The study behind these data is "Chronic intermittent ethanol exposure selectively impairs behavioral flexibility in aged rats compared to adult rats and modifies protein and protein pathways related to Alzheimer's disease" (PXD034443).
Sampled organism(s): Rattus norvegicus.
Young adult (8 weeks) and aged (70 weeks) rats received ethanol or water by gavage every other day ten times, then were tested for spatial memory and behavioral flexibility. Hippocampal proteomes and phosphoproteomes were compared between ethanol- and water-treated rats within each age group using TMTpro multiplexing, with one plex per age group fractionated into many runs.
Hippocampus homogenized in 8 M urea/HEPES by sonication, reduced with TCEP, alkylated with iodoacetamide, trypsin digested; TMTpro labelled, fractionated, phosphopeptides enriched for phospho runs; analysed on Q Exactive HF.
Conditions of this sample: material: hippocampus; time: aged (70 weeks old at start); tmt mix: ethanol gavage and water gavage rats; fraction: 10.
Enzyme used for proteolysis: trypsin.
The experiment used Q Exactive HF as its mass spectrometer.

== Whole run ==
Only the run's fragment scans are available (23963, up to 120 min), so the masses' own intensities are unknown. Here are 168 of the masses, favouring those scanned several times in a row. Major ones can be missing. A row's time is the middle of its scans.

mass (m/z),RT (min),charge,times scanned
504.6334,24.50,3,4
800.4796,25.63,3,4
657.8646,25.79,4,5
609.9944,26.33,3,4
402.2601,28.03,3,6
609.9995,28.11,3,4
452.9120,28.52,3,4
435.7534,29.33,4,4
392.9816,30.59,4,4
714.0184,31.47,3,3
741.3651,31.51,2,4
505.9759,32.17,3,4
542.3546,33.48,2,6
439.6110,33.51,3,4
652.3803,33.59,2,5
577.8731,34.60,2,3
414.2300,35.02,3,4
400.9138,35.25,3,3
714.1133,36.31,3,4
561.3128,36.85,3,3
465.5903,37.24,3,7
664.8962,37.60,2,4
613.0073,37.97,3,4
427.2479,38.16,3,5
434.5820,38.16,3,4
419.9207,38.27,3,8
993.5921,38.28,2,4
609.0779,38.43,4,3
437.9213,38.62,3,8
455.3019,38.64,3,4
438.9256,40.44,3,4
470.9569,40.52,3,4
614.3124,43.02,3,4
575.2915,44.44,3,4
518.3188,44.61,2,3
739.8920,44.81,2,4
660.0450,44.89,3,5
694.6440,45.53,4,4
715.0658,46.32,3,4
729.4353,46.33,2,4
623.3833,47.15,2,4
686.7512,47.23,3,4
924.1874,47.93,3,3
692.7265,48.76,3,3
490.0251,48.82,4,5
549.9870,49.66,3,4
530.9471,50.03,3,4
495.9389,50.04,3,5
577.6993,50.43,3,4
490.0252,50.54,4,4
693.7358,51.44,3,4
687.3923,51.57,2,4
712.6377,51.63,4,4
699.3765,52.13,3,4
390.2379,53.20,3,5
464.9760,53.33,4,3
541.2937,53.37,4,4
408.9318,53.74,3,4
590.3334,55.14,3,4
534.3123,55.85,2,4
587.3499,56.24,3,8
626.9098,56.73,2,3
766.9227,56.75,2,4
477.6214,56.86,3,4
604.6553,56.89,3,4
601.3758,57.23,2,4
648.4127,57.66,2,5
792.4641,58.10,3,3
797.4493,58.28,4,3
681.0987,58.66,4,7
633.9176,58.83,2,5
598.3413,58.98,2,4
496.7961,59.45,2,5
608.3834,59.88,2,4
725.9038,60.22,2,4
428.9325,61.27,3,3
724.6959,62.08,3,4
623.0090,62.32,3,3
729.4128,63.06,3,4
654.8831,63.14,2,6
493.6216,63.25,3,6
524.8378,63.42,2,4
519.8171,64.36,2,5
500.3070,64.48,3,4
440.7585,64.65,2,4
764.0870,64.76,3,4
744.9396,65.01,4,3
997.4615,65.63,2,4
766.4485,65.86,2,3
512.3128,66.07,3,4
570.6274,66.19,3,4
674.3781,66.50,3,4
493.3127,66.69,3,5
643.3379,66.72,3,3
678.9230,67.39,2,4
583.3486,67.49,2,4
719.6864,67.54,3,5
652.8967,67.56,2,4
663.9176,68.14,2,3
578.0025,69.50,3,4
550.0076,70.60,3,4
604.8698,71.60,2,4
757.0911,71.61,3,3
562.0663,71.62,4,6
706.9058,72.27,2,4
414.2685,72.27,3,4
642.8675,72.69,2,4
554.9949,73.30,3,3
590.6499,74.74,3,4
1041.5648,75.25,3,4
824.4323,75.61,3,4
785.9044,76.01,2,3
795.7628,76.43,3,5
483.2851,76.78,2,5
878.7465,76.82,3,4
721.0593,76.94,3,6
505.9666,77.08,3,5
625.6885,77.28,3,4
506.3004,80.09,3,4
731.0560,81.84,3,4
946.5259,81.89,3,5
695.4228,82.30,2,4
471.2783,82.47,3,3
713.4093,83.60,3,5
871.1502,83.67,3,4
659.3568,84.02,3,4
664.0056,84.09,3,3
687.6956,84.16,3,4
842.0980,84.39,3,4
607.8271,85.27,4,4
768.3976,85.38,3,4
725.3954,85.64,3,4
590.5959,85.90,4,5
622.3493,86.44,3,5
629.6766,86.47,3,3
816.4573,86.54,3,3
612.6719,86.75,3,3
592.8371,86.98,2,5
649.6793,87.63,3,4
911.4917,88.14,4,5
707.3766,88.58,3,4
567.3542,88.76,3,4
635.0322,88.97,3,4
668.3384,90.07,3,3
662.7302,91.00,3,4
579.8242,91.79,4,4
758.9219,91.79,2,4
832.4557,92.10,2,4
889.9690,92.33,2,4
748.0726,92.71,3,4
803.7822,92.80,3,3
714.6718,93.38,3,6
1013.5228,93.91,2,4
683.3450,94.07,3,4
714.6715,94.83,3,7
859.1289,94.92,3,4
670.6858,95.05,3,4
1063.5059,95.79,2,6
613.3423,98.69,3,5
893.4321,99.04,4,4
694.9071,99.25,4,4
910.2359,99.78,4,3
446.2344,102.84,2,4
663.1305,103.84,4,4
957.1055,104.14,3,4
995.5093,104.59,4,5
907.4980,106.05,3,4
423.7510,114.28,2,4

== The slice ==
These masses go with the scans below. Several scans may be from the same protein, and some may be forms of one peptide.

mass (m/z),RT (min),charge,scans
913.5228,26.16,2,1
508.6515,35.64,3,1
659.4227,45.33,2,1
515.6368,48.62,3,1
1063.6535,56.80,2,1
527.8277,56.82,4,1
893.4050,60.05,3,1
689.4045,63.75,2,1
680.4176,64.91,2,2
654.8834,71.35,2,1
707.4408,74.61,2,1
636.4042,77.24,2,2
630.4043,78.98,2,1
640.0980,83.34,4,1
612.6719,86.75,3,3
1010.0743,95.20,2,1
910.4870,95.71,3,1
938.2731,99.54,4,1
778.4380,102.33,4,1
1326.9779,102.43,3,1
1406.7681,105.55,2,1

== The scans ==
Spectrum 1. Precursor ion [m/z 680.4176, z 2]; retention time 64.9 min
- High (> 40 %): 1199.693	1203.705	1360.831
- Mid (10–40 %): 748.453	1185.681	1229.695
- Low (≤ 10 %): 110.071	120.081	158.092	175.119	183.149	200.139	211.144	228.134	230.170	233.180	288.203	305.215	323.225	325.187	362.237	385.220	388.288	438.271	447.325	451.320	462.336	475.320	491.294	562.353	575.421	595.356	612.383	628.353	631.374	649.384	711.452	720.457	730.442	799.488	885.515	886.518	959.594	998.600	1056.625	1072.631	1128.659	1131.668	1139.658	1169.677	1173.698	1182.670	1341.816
Plausible peptides:
  [+304.2071]-GISSVPINLR, probability 0.99
From: Dynamin-3 (Dnm3, Q08877)
Interpreted peaks:
748.453 b5
649.384 b4
175.119 y1
612.383 y5
595.356 y5-17
362.237 b1
730.442 b5-18
720.457 a5
385.220 y3-17
631.374 b4-18
475.320 b2
305.215 intact tag
998.600 y9
885.515 y8
562.353 b3
711.452 y6
1072.631 b8
447.325 a2
288.203 y2
158.092 y1-17
491.294 y9-17^2

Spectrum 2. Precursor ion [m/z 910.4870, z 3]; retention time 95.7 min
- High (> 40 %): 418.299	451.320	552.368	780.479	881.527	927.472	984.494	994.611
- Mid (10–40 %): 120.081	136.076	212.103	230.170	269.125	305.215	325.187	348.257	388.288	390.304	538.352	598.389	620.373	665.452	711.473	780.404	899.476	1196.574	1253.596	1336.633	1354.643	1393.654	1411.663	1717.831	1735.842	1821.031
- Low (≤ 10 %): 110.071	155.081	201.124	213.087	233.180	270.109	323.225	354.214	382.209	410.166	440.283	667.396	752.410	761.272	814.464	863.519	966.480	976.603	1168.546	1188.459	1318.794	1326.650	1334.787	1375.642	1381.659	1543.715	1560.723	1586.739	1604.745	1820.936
Plausible peptides:
  [+304.2071]-IW[+15.9949]C[+57.0215]FGPDGTGPNILTDITK[+304.2071], probability 0.90
From: Elongation factor 2 (Eef2, P05197)
Interpreted peaks:
552.368 y2
418.299 b1
451.320 y1
881.527 y5
984.494 b5
994.611 y6
780.479 y4
927.472 b4
665.452 y3
1196.574 b7
1354.643 b9
780.404 b3
305.215 intact tag
212.103 PN internal
1411.663 b10
390.304 a1
1393.654 b10-18
120.081 F immonium
620.373 b2
1336.633 b9-18
1253.596 b8
899.476 a4
325.187 PNI internal
269.125 GPN internal
1735.842 b13
1717.831 b13-18
1604.745 b12-18
270.109 GPD internal
976.603 y6-18
1326.650 a9
155.081 GP internal
966.480 b5-18
382.209 GPNI internal
752.410 a3
213.087 PD internal
1318.794 y9
863.519 y5-18

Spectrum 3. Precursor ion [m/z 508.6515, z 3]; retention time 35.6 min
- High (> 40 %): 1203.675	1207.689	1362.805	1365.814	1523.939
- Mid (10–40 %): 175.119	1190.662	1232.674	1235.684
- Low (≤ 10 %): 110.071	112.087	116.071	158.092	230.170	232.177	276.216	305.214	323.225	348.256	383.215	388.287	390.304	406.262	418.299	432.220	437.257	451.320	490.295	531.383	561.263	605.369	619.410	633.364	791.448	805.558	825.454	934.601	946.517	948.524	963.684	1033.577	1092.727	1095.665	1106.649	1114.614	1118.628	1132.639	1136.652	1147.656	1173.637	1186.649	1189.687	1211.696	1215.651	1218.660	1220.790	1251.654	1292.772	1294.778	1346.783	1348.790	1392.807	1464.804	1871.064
Plausible peptides:
  [+304.2071]-ILK[+304.2071]EQER, probability 0.90
From: Stress-induced-phosphoprotein 1 (Stip1, O35814)
Interpreted peaks:
1523.939 prec
175.119 y1
305.214 intact tag
418.299 b1
432.220 y3
963.684 b3
1092.727 b4
1106.649 y6
531.383 b2
1220.790 b5
158.092 y1-17
390.304 a1
112.087 R-17 immonium
561.263 y4

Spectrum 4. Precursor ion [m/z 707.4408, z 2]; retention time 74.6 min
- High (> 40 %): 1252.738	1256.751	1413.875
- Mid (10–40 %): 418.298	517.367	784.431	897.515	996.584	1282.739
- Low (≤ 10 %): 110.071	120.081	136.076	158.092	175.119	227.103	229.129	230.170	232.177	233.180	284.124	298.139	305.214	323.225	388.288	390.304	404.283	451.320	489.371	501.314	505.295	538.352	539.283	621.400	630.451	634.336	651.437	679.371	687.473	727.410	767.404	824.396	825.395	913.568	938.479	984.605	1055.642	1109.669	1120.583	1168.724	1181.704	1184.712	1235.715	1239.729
Plausible peptides:
  [+304.2071]-LVLGPEAALAR, probability 0.99
From: Transmembrane protein 151A (Tmem151a, M0RAG0)
Interpreted peaks:
1413.875 prec
996.584 y10
897.515 y9
418.298 b1
784.431 y8
517.367 b2
175.119 y1
501.314 y5
630.451 b3
913.568 b6
687.473 b4
305.214 intact tag
984.605 b7
1055.642 b8
390.304 a1
727.410 y7
158.092 y1-17
1168.724 b9
229.129 y2-17
284.124 GPE internal
298.139 PEA internal
767.404 y8-17
489.371 a2

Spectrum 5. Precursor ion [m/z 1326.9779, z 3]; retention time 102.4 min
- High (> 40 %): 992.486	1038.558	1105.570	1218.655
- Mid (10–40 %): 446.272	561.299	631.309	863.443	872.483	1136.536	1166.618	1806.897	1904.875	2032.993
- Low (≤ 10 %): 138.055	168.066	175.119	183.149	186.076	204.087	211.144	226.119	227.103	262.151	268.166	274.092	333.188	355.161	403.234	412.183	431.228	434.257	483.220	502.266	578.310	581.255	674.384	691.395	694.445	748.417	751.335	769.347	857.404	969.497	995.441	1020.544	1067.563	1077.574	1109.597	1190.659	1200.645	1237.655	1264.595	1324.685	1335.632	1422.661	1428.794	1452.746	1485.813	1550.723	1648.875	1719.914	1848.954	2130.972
Plausible peptides:
  [+304.2071]-EGSLGDELLPLGYAEPEPQEGASAGAPS[+79.9663]PTLDLASR, probability 0.99
From: Potassium channel tetramerization domain containing 12 (Kctd12, A0A8I5Y7I2)
Interpreted peaks:
1218.655 b9
1038.558 y10-98
1105.570 b8
992.486 b7
872.483 y8
1136.536 y10
863.443 b6
1166.618 y12-98
1806.897 y19-98
446.272 y4
1904.875 y19
2032.993 y21-98
561.299 y5
631.309 PLGYAE internal
355.161 EPQ internal
1324.685 y14-98
691.395 b4
268.166 PLG internal
226.119 PQ internal
1264.595 y12
1190.659 a9
1452.746 y16-98
1428.794 b11
1848.954 b15
1237.655 y13-98
434.257 b1
1077.574 a8
262.151 y2
175.119 y1
483.220 PQEGA internal
1200.645 b9-18
431.228 PLGY internal
1109.597 y11-98
1719.914 b14
502.266 PLGYA internal
2130.972 y21
578.310 b3
1550.723 y16
1422.661 y14
748.417 b5
1335.632 y13
333.188 y3
674.384 y6
227.103 EP internal
211.144 LP internal
183.149 LP-28 internal
1648.875 b13
581.255 PEPQE internal
412.183 PQEG internal
1485.813 b12

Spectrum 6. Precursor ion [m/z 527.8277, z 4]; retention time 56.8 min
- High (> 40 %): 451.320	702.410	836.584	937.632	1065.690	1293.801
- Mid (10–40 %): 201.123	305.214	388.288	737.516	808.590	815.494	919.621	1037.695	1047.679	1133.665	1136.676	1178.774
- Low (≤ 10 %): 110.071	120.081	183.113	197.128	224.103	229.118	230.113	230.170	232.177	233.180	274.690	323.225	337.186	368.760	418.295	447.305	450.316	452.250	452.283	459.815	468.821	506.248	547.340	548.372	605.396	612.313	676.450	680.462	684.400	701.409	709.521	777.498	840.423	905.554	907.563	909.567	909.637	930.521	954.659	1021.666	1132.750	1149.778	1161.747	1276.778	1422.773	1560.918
Plausible peptides:
  [+304.2071]-K[+304.2071]VTQLDLD[-18.0106]GPK[+304.2071], probability 0.90
From: 28 kDa heat- and acid-stable phosphoprotein (Pdap1, Q62785)
Interpreted peaks:
1293.801 b6
1065.690 b4
702.410 y4
451.320 y1
836.584 b2
937.632 b3
919.621 b3-18
737.516 b1
1037.695 a4
305.214 intact tag
815.494 y5
1178.774 b5
808.590 a2
201.123 VT internal
1047.679 b4-18
930.521 y6
1276.778 b6-17
229.118 LD internal
548.372 y2
709.521 a1
909.637 a3
230.113 TQ internal
274.690 y2^2
1161.747 b5-17
183.113 VT-18 internal
684.400 y4-18
605.396 y3
1560.918 b9

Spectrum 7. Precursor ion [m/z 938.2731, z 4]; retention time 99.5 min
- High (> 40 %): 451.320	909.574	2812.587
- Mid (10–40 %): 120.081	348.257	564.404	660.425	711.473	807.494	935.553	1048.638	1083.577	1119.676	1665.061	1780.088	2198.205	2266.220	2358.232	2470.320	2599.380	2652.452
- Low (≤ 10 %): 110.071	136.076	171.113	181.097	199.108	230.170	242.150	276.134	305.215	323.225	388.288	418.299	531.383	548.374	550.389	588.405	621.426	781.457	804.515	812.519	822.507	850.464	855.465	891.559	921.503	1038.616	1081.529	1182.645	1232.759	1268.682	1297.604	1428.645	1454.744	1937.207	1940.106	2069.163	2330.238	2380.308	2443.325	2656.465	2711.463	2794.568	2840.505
Plausible peptides:
  [+304.2071]-LLEFQLALK[+304.2071]DC[+57.0215]EEC[+57.0215]IQLEPTFIK[+304.2071], probability 0.99
From: Stress-induced-phosphoprotein 1 (Stip1, O35814)
Interpreted peaks:
909.574 y5
451.320 y1
1665.061 b9
2358.232 b14
935.553 b5
564.404 y2
2198.205 b13
660.425 b3
1780.088 b10
120.081 F immonium
1048.638 b6
711.473 y3
2599.380 b16
1119.676 b7
807.494 b4
2069.163 b12
531.383 b2
418.299 b1
812.519 y4
2330.238 a14
305.215 intact tag
1940.106 b11
1038.616 y6
891.559 y5-18
199.108 PT internal
171.113 PT-28 internal
181.097 PT-18 internal
242.150 QL internal
1232.759 b8
276.134 FQ internal

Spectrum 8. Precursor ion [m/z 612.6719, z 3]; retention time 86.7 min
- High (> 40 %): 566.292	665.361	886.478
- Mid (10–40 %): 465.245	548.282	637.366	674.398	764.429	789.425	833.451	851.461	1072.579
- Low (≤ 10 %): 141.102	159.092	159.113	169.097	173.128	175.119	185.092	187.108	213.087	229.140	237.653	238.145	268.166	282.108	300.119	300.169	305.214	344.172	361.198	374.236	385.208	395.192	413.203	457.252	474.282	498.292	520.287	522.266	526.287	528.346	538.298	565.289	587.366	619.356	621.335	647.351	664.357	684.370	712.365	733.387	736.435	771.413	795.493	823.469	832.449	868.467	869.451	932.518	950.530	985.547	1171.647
Plausible peptides:
  [+304.2071]-C[+57.0215]TVVSVPDSLLWR, probability 0.99
From: Potassium channel tetramerization domain containing 12 (Kctd12, A0A8I5Y7I2)
Interpreted peaks:
886.478 y7
665.361 b3
566.292 b2
833.451 b5-18
674.398 y5
789.425 y6
1072.579 y9
851.461 b5
548.282 b2-18
764.429 b4
637.366 a3
465.245 b1
647.351 b3-18
1171.647 y10
175.119 y1
538.298 a2
474.282 y3
300.119 PDS internal
213.087 PD internal
413.203 PDSL internal
985.547 y8
932.518 b6-18
169.097 VS-18 internal
344.172 y2-17
869.451 y7-17
159.113 VS-28 internal
361.198 y2
526.287 PDSLL internal
868.467 y7-18
185.092 PD-28 internal
587.366 y4
187.108 VS internal
823.469 a5
282.108 PDS-18 internal
305.214 intact tag
950.530 b6
712.365 PDSLLW internal
159.092 W immonium
457.252 y3-17
736.435 a4
300.169 LW internal
771.413 y6-18

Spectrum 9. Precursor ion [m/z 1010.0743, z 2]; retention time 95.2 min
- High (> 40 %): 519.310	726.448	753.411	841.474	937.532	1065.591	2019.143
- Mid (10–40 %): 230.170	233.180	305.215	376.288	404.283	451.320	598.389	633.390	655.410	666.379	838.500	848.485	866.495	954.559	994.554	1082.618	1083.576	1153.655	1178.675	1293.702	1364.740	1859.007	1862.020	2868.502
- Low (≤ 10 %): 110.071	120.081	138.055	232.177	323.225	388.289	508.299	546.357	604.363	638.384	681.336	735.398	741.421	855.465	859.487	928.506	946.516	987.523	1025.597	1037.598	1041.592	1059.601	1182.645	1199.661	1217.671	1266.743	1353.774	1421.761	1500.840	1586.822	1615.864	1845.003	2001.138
Plausible peptides:
  [+304.2071]-VDFSLAGALN[+0.9840]AGFK[+304.2071], probability 0.99
From: Glial fibrillary acidic protein (Gfap, P47819)
Interpreted peaks:
2019.143 prec
726.448 y4
841.474 y5
1065.591 b8
519.310 b2
937.532 b6
753.411 b4
655.410 y3
1293.702 b10
866.495 b5
1178.675 b9
451.320 y1
1082.618 y8
404.283 b1
994.554 b7
954.559 y6
666.379 b3
1153.655 y9
305.215 intact tag
838.500 a5
376.288 a1
598.389 y2
848.485 b5-18
1364.740 b11
1500.840 y12
1025.597 y7
120.081 F immonium
735.398 b4-18
1353.774 y11
1037.598 a8
1615.864 y13
1266.743 y10
638.384 a3
1421.761 b12

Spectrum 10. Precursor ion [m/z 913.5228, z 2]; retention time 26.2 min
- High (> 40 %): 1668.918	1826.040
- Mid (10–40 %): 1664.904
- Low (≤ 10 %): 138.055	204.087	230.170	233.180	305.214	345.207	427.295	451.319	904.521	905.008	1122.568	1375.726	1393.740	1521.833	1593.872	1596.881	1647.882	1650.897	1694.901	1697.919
Plausible peptides: no peptide assigned

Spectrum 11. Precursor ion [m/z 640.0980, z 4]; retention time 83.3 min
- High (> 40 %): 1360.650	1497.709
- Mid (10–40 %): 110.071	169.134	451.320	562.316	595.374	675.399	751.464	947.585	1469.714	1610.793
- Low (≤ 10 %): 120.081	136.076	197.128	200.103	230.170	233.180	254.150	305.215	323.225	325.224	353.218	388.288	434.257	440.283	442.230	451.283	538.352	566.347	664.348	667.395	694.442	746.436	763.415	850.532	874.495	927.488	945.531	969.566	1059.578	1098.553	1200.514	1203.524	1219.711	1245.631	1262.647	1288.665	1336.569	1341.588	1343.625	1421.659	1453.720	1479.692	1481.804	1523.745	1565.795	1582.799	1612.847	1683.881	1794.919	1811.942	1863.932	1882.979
Plausible peptides:
  [+304.2071]-EQLAQAMFDHIPVGVGSK[+304.2071] with a sodium ion in place of a proton (+21.982 Da); the site is not settled, probability 0.90
From: RNA-splicing ligase RtcB homolog (Rtcb, Q6AYT3)
Interpreted peaks:
1360.650 b9
1497.709 b10
595.374 y3
110.071 H immonium
751.464 y5
1469.714 a10
947.585 y7
562.316 b2
169.134 PV-28 internal
1610.793 b11
451.320 y1
675.399 b3
746.436 b4
1582.799 a11
254.150 PVG internal
1683.881 y13
538.352 y2
197.128 PV internal
1481.804 y11
120.081 F immonium
1612.847 y12
1479.692 b10-18
434.257 b1
694.442 y4
850.532 y6
945.531 b6
1811.942 y14
305.215 intact tag
874.495 b5
1343.625 b9-17
1794.919 y14-17
1882.979 y15
1863.932 b14
353.218 PVGV internal
200.103 AQ internal

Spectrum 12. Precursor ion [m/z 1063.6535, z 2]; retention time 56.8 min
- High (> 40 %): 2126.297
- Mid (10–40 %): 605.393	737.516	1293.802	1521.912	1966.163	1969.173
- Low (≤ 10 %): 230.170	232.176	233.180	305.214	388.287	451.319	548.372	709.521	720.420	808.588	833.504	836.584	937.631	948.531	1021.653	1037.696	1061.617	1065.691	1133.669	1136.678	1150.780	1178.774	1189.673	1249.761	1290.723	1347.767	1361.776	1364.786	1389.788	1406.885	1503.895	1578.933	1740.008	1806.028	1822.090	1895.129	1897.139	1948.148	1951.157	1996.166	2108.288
Compared with scan 6, this peptide measures about 18.01 Da heavier. The peaks in common include that scan's b2, b3, b4, b5, b6, y1, y2 and y3. Moved by the same mass: that scan's b9 to 1578.933, y4 to 720.420, y5 to 833.504, y6 to 948.531.
Plausible peptides:
  [+304.2071]-K[+304.2071]VTQLDLDGPK[+304.2071], probability 0.99
From: 28 kDa heat- and acid-stable phosphoprotein (Pdap1, Q62785)
Interpreted peaks:
2126.297 prec
1521.912 b8
605.393 y3
1293.802 b6
737.516 b1
833.504 y5
836.584 b2
548.372 y2
1065.691 b4
1578.933 b9
1178.774 b5
1406.885 b7
720.420 y4
1290.723 y9
937.631 b3
1389.788 y10
451.319 y1
948.531 y6
305.214 intact tag
1061.617 y7
1189.673 y8
709.521 a1
1503.895 b8-18
808.588 a2
1037.696 a4
1150.780 a5

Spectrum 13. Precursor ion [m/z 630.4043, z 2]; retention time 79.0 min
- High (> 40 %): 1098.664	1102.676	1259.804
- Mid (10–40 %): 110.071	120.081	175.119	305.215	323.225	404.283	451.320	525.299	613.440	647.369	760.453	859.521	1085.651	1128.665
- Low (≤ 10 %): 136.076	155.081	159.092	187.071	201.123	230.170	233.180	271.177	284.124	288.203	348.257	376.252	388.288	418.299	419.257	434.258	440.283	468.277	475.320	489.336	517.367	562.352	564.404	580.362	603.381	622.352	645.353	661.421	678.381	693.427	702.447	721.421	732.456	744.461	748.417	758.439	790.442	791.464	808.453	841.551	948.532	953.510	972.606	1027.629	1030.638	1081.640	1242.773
Plausible peptides:
  [+304.2071]-NLDLVIIR, probability 0.99
From: Isocitrate dehydrogenase [NAD] subunit beta, mitochondrial (Idh3B, Q68FX0)
Interpreted peaks:
1259.804 prec
613.440 y5
175.119 y1
859.521 b5
760.453 b4
647.369 b3
305.215 intact tag
972.606 b6
732.456 a4
419.257 b1
271.177 y2-17
288.203 y2
841.551 y7

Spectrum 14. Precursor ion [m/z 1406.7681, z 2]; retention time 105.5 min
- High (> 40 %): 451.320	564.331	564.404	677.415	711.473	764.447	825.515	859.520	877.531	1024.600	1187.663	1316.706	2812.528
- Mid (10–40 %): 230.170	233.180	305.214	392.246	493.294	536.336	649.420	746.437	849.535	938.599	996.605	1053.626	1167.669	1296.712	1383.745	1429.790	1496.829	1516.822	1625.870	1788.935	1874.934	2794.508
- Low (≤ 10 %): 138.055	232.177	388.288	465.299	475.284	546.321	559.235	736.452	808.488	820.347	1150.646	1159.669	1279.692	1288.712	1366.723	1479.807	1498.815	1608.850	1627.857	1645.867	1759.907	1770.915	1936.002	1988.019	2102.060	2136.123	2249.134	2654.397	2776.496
Plausible peptides:
  [+304.2071]-STAISLFYELSENDLNFIK[+304.2071], probability 0.99
From: Elongation factor 2 (Eef2, P05197)
Interpreted peaks:
451.320 y1
677.415 b4
1024.600 b7
764.447 b5
564.331 b3
877.531 b6
2812.528 prec
1316.706 b9
859.520 b6-18
825.515 y4
711.473 y3
564.404 y2
1187.663 b8
938.599 y5
1383.745 y9
1429.790 b10
392.246 b1
493.294 b2
1167.669 y7
746.437 b5-18
1496.829 y10
649.420 a4
305.214 intact tag
1053.626 y6
1296.712 y8
1625.870 y11
1788.935 y12
996.605 a7
849.535 a6
536.336 a3
1874.934 b14
1516.822 b11
1936.002 y13
1159.669 a8
2249.134 b17
1627.857 b12-18
546.321 b3-18
1288.712 a9
2136.123 y15
1366.723 y9-17
808.488 y4-17
1645.867 b12
1608.850 y11-17
1498.815 b11-18
1759.907 b13
736.452 a5
1150.646 y7-17
1770.915 y12-18
1988.019 b15
475.284 b2-18
1479.807 y10-17
2102.060 b16
465.299 a2
1279.692 y8-17

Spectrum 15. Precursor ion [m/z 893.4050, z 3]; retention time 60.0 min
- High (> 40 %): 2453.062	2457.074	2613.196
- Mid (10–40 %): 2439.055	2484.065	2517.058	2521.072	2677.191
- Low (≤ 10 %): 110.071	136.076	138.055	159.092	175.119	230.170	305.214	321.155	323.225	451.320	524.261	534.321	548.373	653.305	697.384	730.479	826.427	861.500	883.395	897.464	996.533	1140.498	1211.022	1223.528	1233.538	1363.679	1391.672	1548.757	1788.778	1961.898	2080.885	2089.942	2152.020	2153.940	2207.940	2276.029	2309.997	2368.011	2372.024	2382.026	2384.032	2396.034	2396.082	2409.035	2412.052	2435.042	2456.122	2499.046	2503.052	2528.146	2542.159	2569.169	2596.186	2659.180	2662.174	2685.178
Plausible peptides: unidentified

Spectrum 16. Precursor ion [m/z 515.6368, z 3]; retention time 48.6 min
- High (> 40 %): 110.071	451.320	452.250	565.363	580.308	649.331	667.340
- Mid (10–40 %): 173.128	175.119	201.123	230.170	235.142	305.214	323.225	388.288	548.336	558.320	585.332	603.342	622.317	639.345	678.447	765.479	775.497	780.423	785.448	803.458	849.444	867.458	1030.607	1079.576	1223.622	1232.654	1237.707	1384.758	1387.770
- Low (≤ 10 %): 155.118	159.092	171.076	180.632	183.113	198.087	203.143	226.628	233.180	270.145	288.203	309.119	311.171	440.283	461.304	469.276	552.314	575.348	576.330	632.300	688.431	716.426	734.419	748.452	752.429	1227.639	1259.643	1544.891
Plausible peptides:
  [+304.2071]-M[+15.9949]QSLSLNK[+304.2071], probability 0.99
From: 28 kDa heat- and acid-stable phosphoprotein (Pdap1, Q62785)
Interpreted peaks:
565.363 y2
667.340 b3
649.331 b3-18
452.250 b1
451.320 y1
580.308 b2
765.479 y4
305.214 intact tag
849.444 b5-18
173.128 SL-28 internal
867.458 b5
603.342 b3-64
678.447 y3
639.345 a3
548.336 y2-17
780.423 b4
803.458 b5-64
201.123 SL internal
1544.891 prec
183.113 SL-18 internal
716.426 b4-64
552.314 a2
748.452 y4-17
752.429 a4

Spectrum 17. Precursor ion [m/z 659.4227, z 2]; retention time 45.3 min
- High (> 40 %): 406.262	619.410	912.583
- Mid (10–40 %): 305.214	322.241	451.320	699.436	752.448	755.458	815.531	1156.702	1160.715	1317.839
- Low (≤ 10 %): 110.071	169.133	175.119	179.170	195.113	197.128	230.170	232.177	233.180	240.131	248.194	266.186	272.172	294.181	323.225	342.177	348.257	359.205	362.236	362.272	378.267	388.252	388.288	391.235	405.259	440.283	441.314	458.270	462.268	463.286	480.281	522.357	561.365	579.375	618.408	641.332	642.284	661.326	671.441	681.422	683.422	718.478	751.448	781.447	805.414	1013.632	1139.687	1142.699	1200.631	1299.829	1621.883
Plausible peptides:
  [+304.2071]-TPPVPAK[+304.2071], probability 0.99
From: Muscular LMNA-interacting protein (Mlip, A0A096MK47)
Interpreted peaks:
912.583 y6
619.410 y3
406.262 b1
1317.839 prec
305.214 intact tag
451.320 y1
699.436 b4
815.531 y5
378.267 a1
294.181 PPV internal
718.478 y4
671.441 a4
522.357 y2
462.268 PPVPA internal
169.133 PV-28 internal
195.113 PP internal
197.128 PV internal
681.422 b4-18
391.235 PPVP internal

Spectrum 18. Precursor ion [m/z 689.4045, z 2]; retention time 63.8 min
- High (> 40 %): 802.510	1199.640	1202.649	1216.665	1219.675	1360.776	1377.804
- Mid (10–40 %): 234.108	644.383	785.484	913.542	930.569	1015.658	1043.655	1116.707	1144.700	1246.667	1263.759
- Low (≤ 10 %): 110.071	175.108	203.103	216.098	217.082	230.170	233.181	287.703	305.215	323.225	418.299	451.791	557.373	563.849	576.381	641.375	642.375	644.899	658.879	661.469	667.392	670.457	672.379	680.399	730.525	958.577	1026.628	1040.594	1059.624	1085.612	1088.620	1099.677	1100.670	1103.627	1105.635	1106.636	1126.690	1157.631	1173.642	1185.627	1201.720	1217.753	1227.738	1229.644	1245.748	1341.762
Plausible peptides:
  [+304.2071]-LRLDQLTTN, probability 0.99
From: Glial fibrillary acidic protein (Gfap, P47819)
Interpreted peaks:
1377.804 prec
802.510 b4
930.569 b5
1015.658 a6
1144.700 b7
1116.707 a7
1043.655 b6
913.542 b5-17
785.484 b4-17
234.108 y2
563.849 b7-18^2
1245.748 b8
1217.753 a8
1227.738 b8-18
557.373 b2-17
680.399 prec-18^2
418.299 b1
670.457 b3-17
217.082 y2-17
1026.628 b6-17
1126.690 b7-18
305.215 intact tag
216.098 y2-18

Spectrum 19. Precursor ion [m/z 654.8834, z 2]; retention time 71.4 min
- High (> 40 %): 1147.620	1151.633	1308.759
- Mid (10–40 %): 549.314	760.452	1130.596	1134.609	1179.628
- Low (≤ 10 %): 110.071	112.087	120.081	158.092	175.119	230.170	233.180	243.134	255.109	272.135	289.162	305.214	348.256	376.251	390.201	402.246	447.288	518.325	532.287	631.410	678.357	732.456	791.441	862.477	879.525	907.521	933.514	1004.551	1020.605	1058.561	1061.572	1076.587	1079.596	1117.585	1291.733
Plausible peptides:
  [+304.2071]-AAALEFLNR, probability 0.99
From: Stress-induced-phosphoprotein 1 (Stip1, O35814)
Interpreted peaks:
1308.759 prec
760.452 b5
549.314 y4
175.119 y1
120.081 F immonium
518.325 b3
907.521 b6
933.514 y8
631.410 b4
376.251 b1
272.135 y2-17
862.477 y7
447.288 b2
791.441 y6
678.357 y5
158.092 y1-17
1020.605 b7
305.214 intact tag
390.201 LEF internal
289.162 y2
532.287 y4-17
348.256 a1
879.525 a6
112.087 R-17 immonium
732.456 a5
402.246 y3

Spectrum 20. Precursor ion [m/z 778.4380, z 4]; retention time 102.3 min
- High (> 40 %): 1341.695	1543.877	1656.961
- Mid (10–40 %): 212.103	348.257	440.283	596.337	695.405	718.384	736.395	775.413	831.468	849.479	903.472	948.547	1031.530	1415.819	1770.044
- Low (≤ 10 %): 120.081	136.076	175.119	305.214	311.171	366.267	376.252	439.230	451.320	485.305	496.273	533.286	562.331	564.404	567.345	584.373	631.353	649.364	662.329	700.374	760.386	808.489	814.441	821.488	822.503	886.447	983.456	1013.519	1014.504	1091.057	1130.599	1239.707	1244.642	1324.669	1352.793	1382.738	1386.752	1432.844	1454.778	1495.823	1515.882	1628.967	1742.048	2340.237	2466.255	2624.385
Plausible peptides: no peptide assigned

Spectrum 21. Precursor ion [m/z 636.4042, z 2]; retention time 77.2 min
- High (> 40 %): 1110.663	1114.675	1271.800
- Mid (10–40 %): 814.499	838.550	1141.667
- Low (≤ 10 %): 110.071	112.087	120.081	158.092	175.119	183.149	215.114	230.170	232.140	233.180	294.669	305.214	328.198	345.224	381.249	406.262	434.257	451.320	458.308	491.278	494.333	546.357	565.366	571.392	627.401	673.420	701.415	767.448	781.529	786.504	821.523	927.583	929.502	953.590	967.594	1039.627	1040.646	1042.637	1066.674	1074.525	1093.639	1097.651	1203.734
Plausible peptides:
  [+304.2071]-EGPLLILGR, probability 0.99
From: Peptidylglycine alpha-amidating monooxygenase (Pam, P14925)
Interpreted peaks:
1271.800 prec
838.550 y8
814.499 b5
701.415 b4
175.119 y1
927.583 b6
434.257 b1
491.278 b2
781.529 y7
458.308 y4
158.092 y1-17
345.224 y3
328.198 y3-17
786.504 a5
215.114 y2-17
305.214 intact tag
406.262 a1
232.140 y2
673.420 a4
112.087 R-17 immonium
627.401 prec-18^2
821.523 y8-17
571.392 y5

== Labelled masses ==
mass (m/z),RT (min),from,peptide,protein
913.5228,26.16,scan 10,not assigned,-
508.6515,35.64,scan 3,[+304.2071]-ILK[+304.2071]EQER,Stip1
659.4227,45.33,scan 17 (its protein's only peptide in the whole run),[+304.2071]-TPPVPAK[+304.2071],Mlip (rests on one peptide)
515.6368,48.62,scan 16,[+304.2071]-M[+15.9949]QSLSLNK[+304.2071],Pdap1
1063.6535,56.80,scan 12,[+304.2071]-K[+304.2071]VTQLDLDGPK[+304.2071],Pdap1
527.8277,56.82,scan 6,[+304.2071]-K[+304.2071]VTQLDLD[-18.0106]GPK[+304.2071],Pdap1
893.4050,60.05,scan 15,not assigned,-
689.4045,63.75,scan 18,[+304.2071]-LRLDQLTTN,Gfap
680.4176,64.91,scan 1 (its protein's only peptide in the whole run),[+304.2071]-GISSVPINLR,Dnm3 (rests on one peptide)
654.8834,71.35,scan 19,[+304.2071]-AAALEFLNR,Stip1
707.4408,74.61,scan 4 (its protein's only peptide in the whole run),[+304.2071]-LVLGPEAALAR,Tmem151a (rests on one peptide)
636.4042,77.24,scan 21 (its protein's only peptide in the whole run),[+304.2071]-EGPLLILGR,Pam (rests on one peptide)
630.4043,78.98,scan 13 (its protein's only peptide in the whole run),[+304.2071]-NLDLVIIR,Idh3B (rests on one peptide)
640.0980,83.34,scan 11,[+304.2071]-EQLAQAMFDHIPVGVGSK[+304.2071] with a sodium ion in place of a proton (+21.982 Da) (unlocalised),Rtcb
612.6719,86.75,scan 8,[+304.2071]-C[+57.0215]TVVSVPDSLLWR,Kctd12
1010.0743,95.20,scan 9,[+304.2071]-VDFSLAGALN[+0.9840]AGFK[+304.2071],Gfap
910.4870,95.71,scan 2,[+304.2071]-IW[+15.9949]C[+57.0215]FGPDGTGPNILTDITK[+304.2071],Eef2
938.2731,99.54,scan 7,[+304.2071]-LLEFQLALK[+304.2071]DC[+57.0215]EEC[+57.0215]IQLEPTFIK[+304.2071],Stip1
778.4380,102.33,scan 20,not assigned,-
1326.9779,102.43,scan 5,[+304.2071]-EGSLGDELLPLGYAEPEPQEGASAGAPS[+79.9663]PTLDLASR,Kctd12
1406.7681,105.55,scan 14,[+304.2071]-STAISLFYELSENDLNFIK[+304.2071],Eef2

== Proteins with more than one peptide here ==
- Scans 2 and 14: 2 peptides of Elongation factor 2 (Eef2, P05197). These scans cover residues 72-90 and 649-667 of its 858 residues.
- Scans 3, 7 and 19: 3 peptides of Stress-induced-phosphoprotein 1 (Stip1, O35814). These scans cover residues 79-87, 345-351 and 407-429 of its 543 residues.
- Scans 5 and 8: 2 peptides of Potassium channel tetramerization domain containing 12 (Kctd12, A0A8I5Y7I2). These scans cover residues 50-62 and 151-186 of its 327 residues.
- Scans 6, 12 and 16: 2 peptides of 28 kDa heat- and acid-stable phosphoprotein (Pdap1, Q62785). These scans cover residues 95-105 and 174-181 of its 181 residues.
- Scans 9 and 18: 2 peptides of Glial fibrillary acidic protein (Gfap, P47819). These scans cover residues 48-61 and 123-131 of its 430 residues.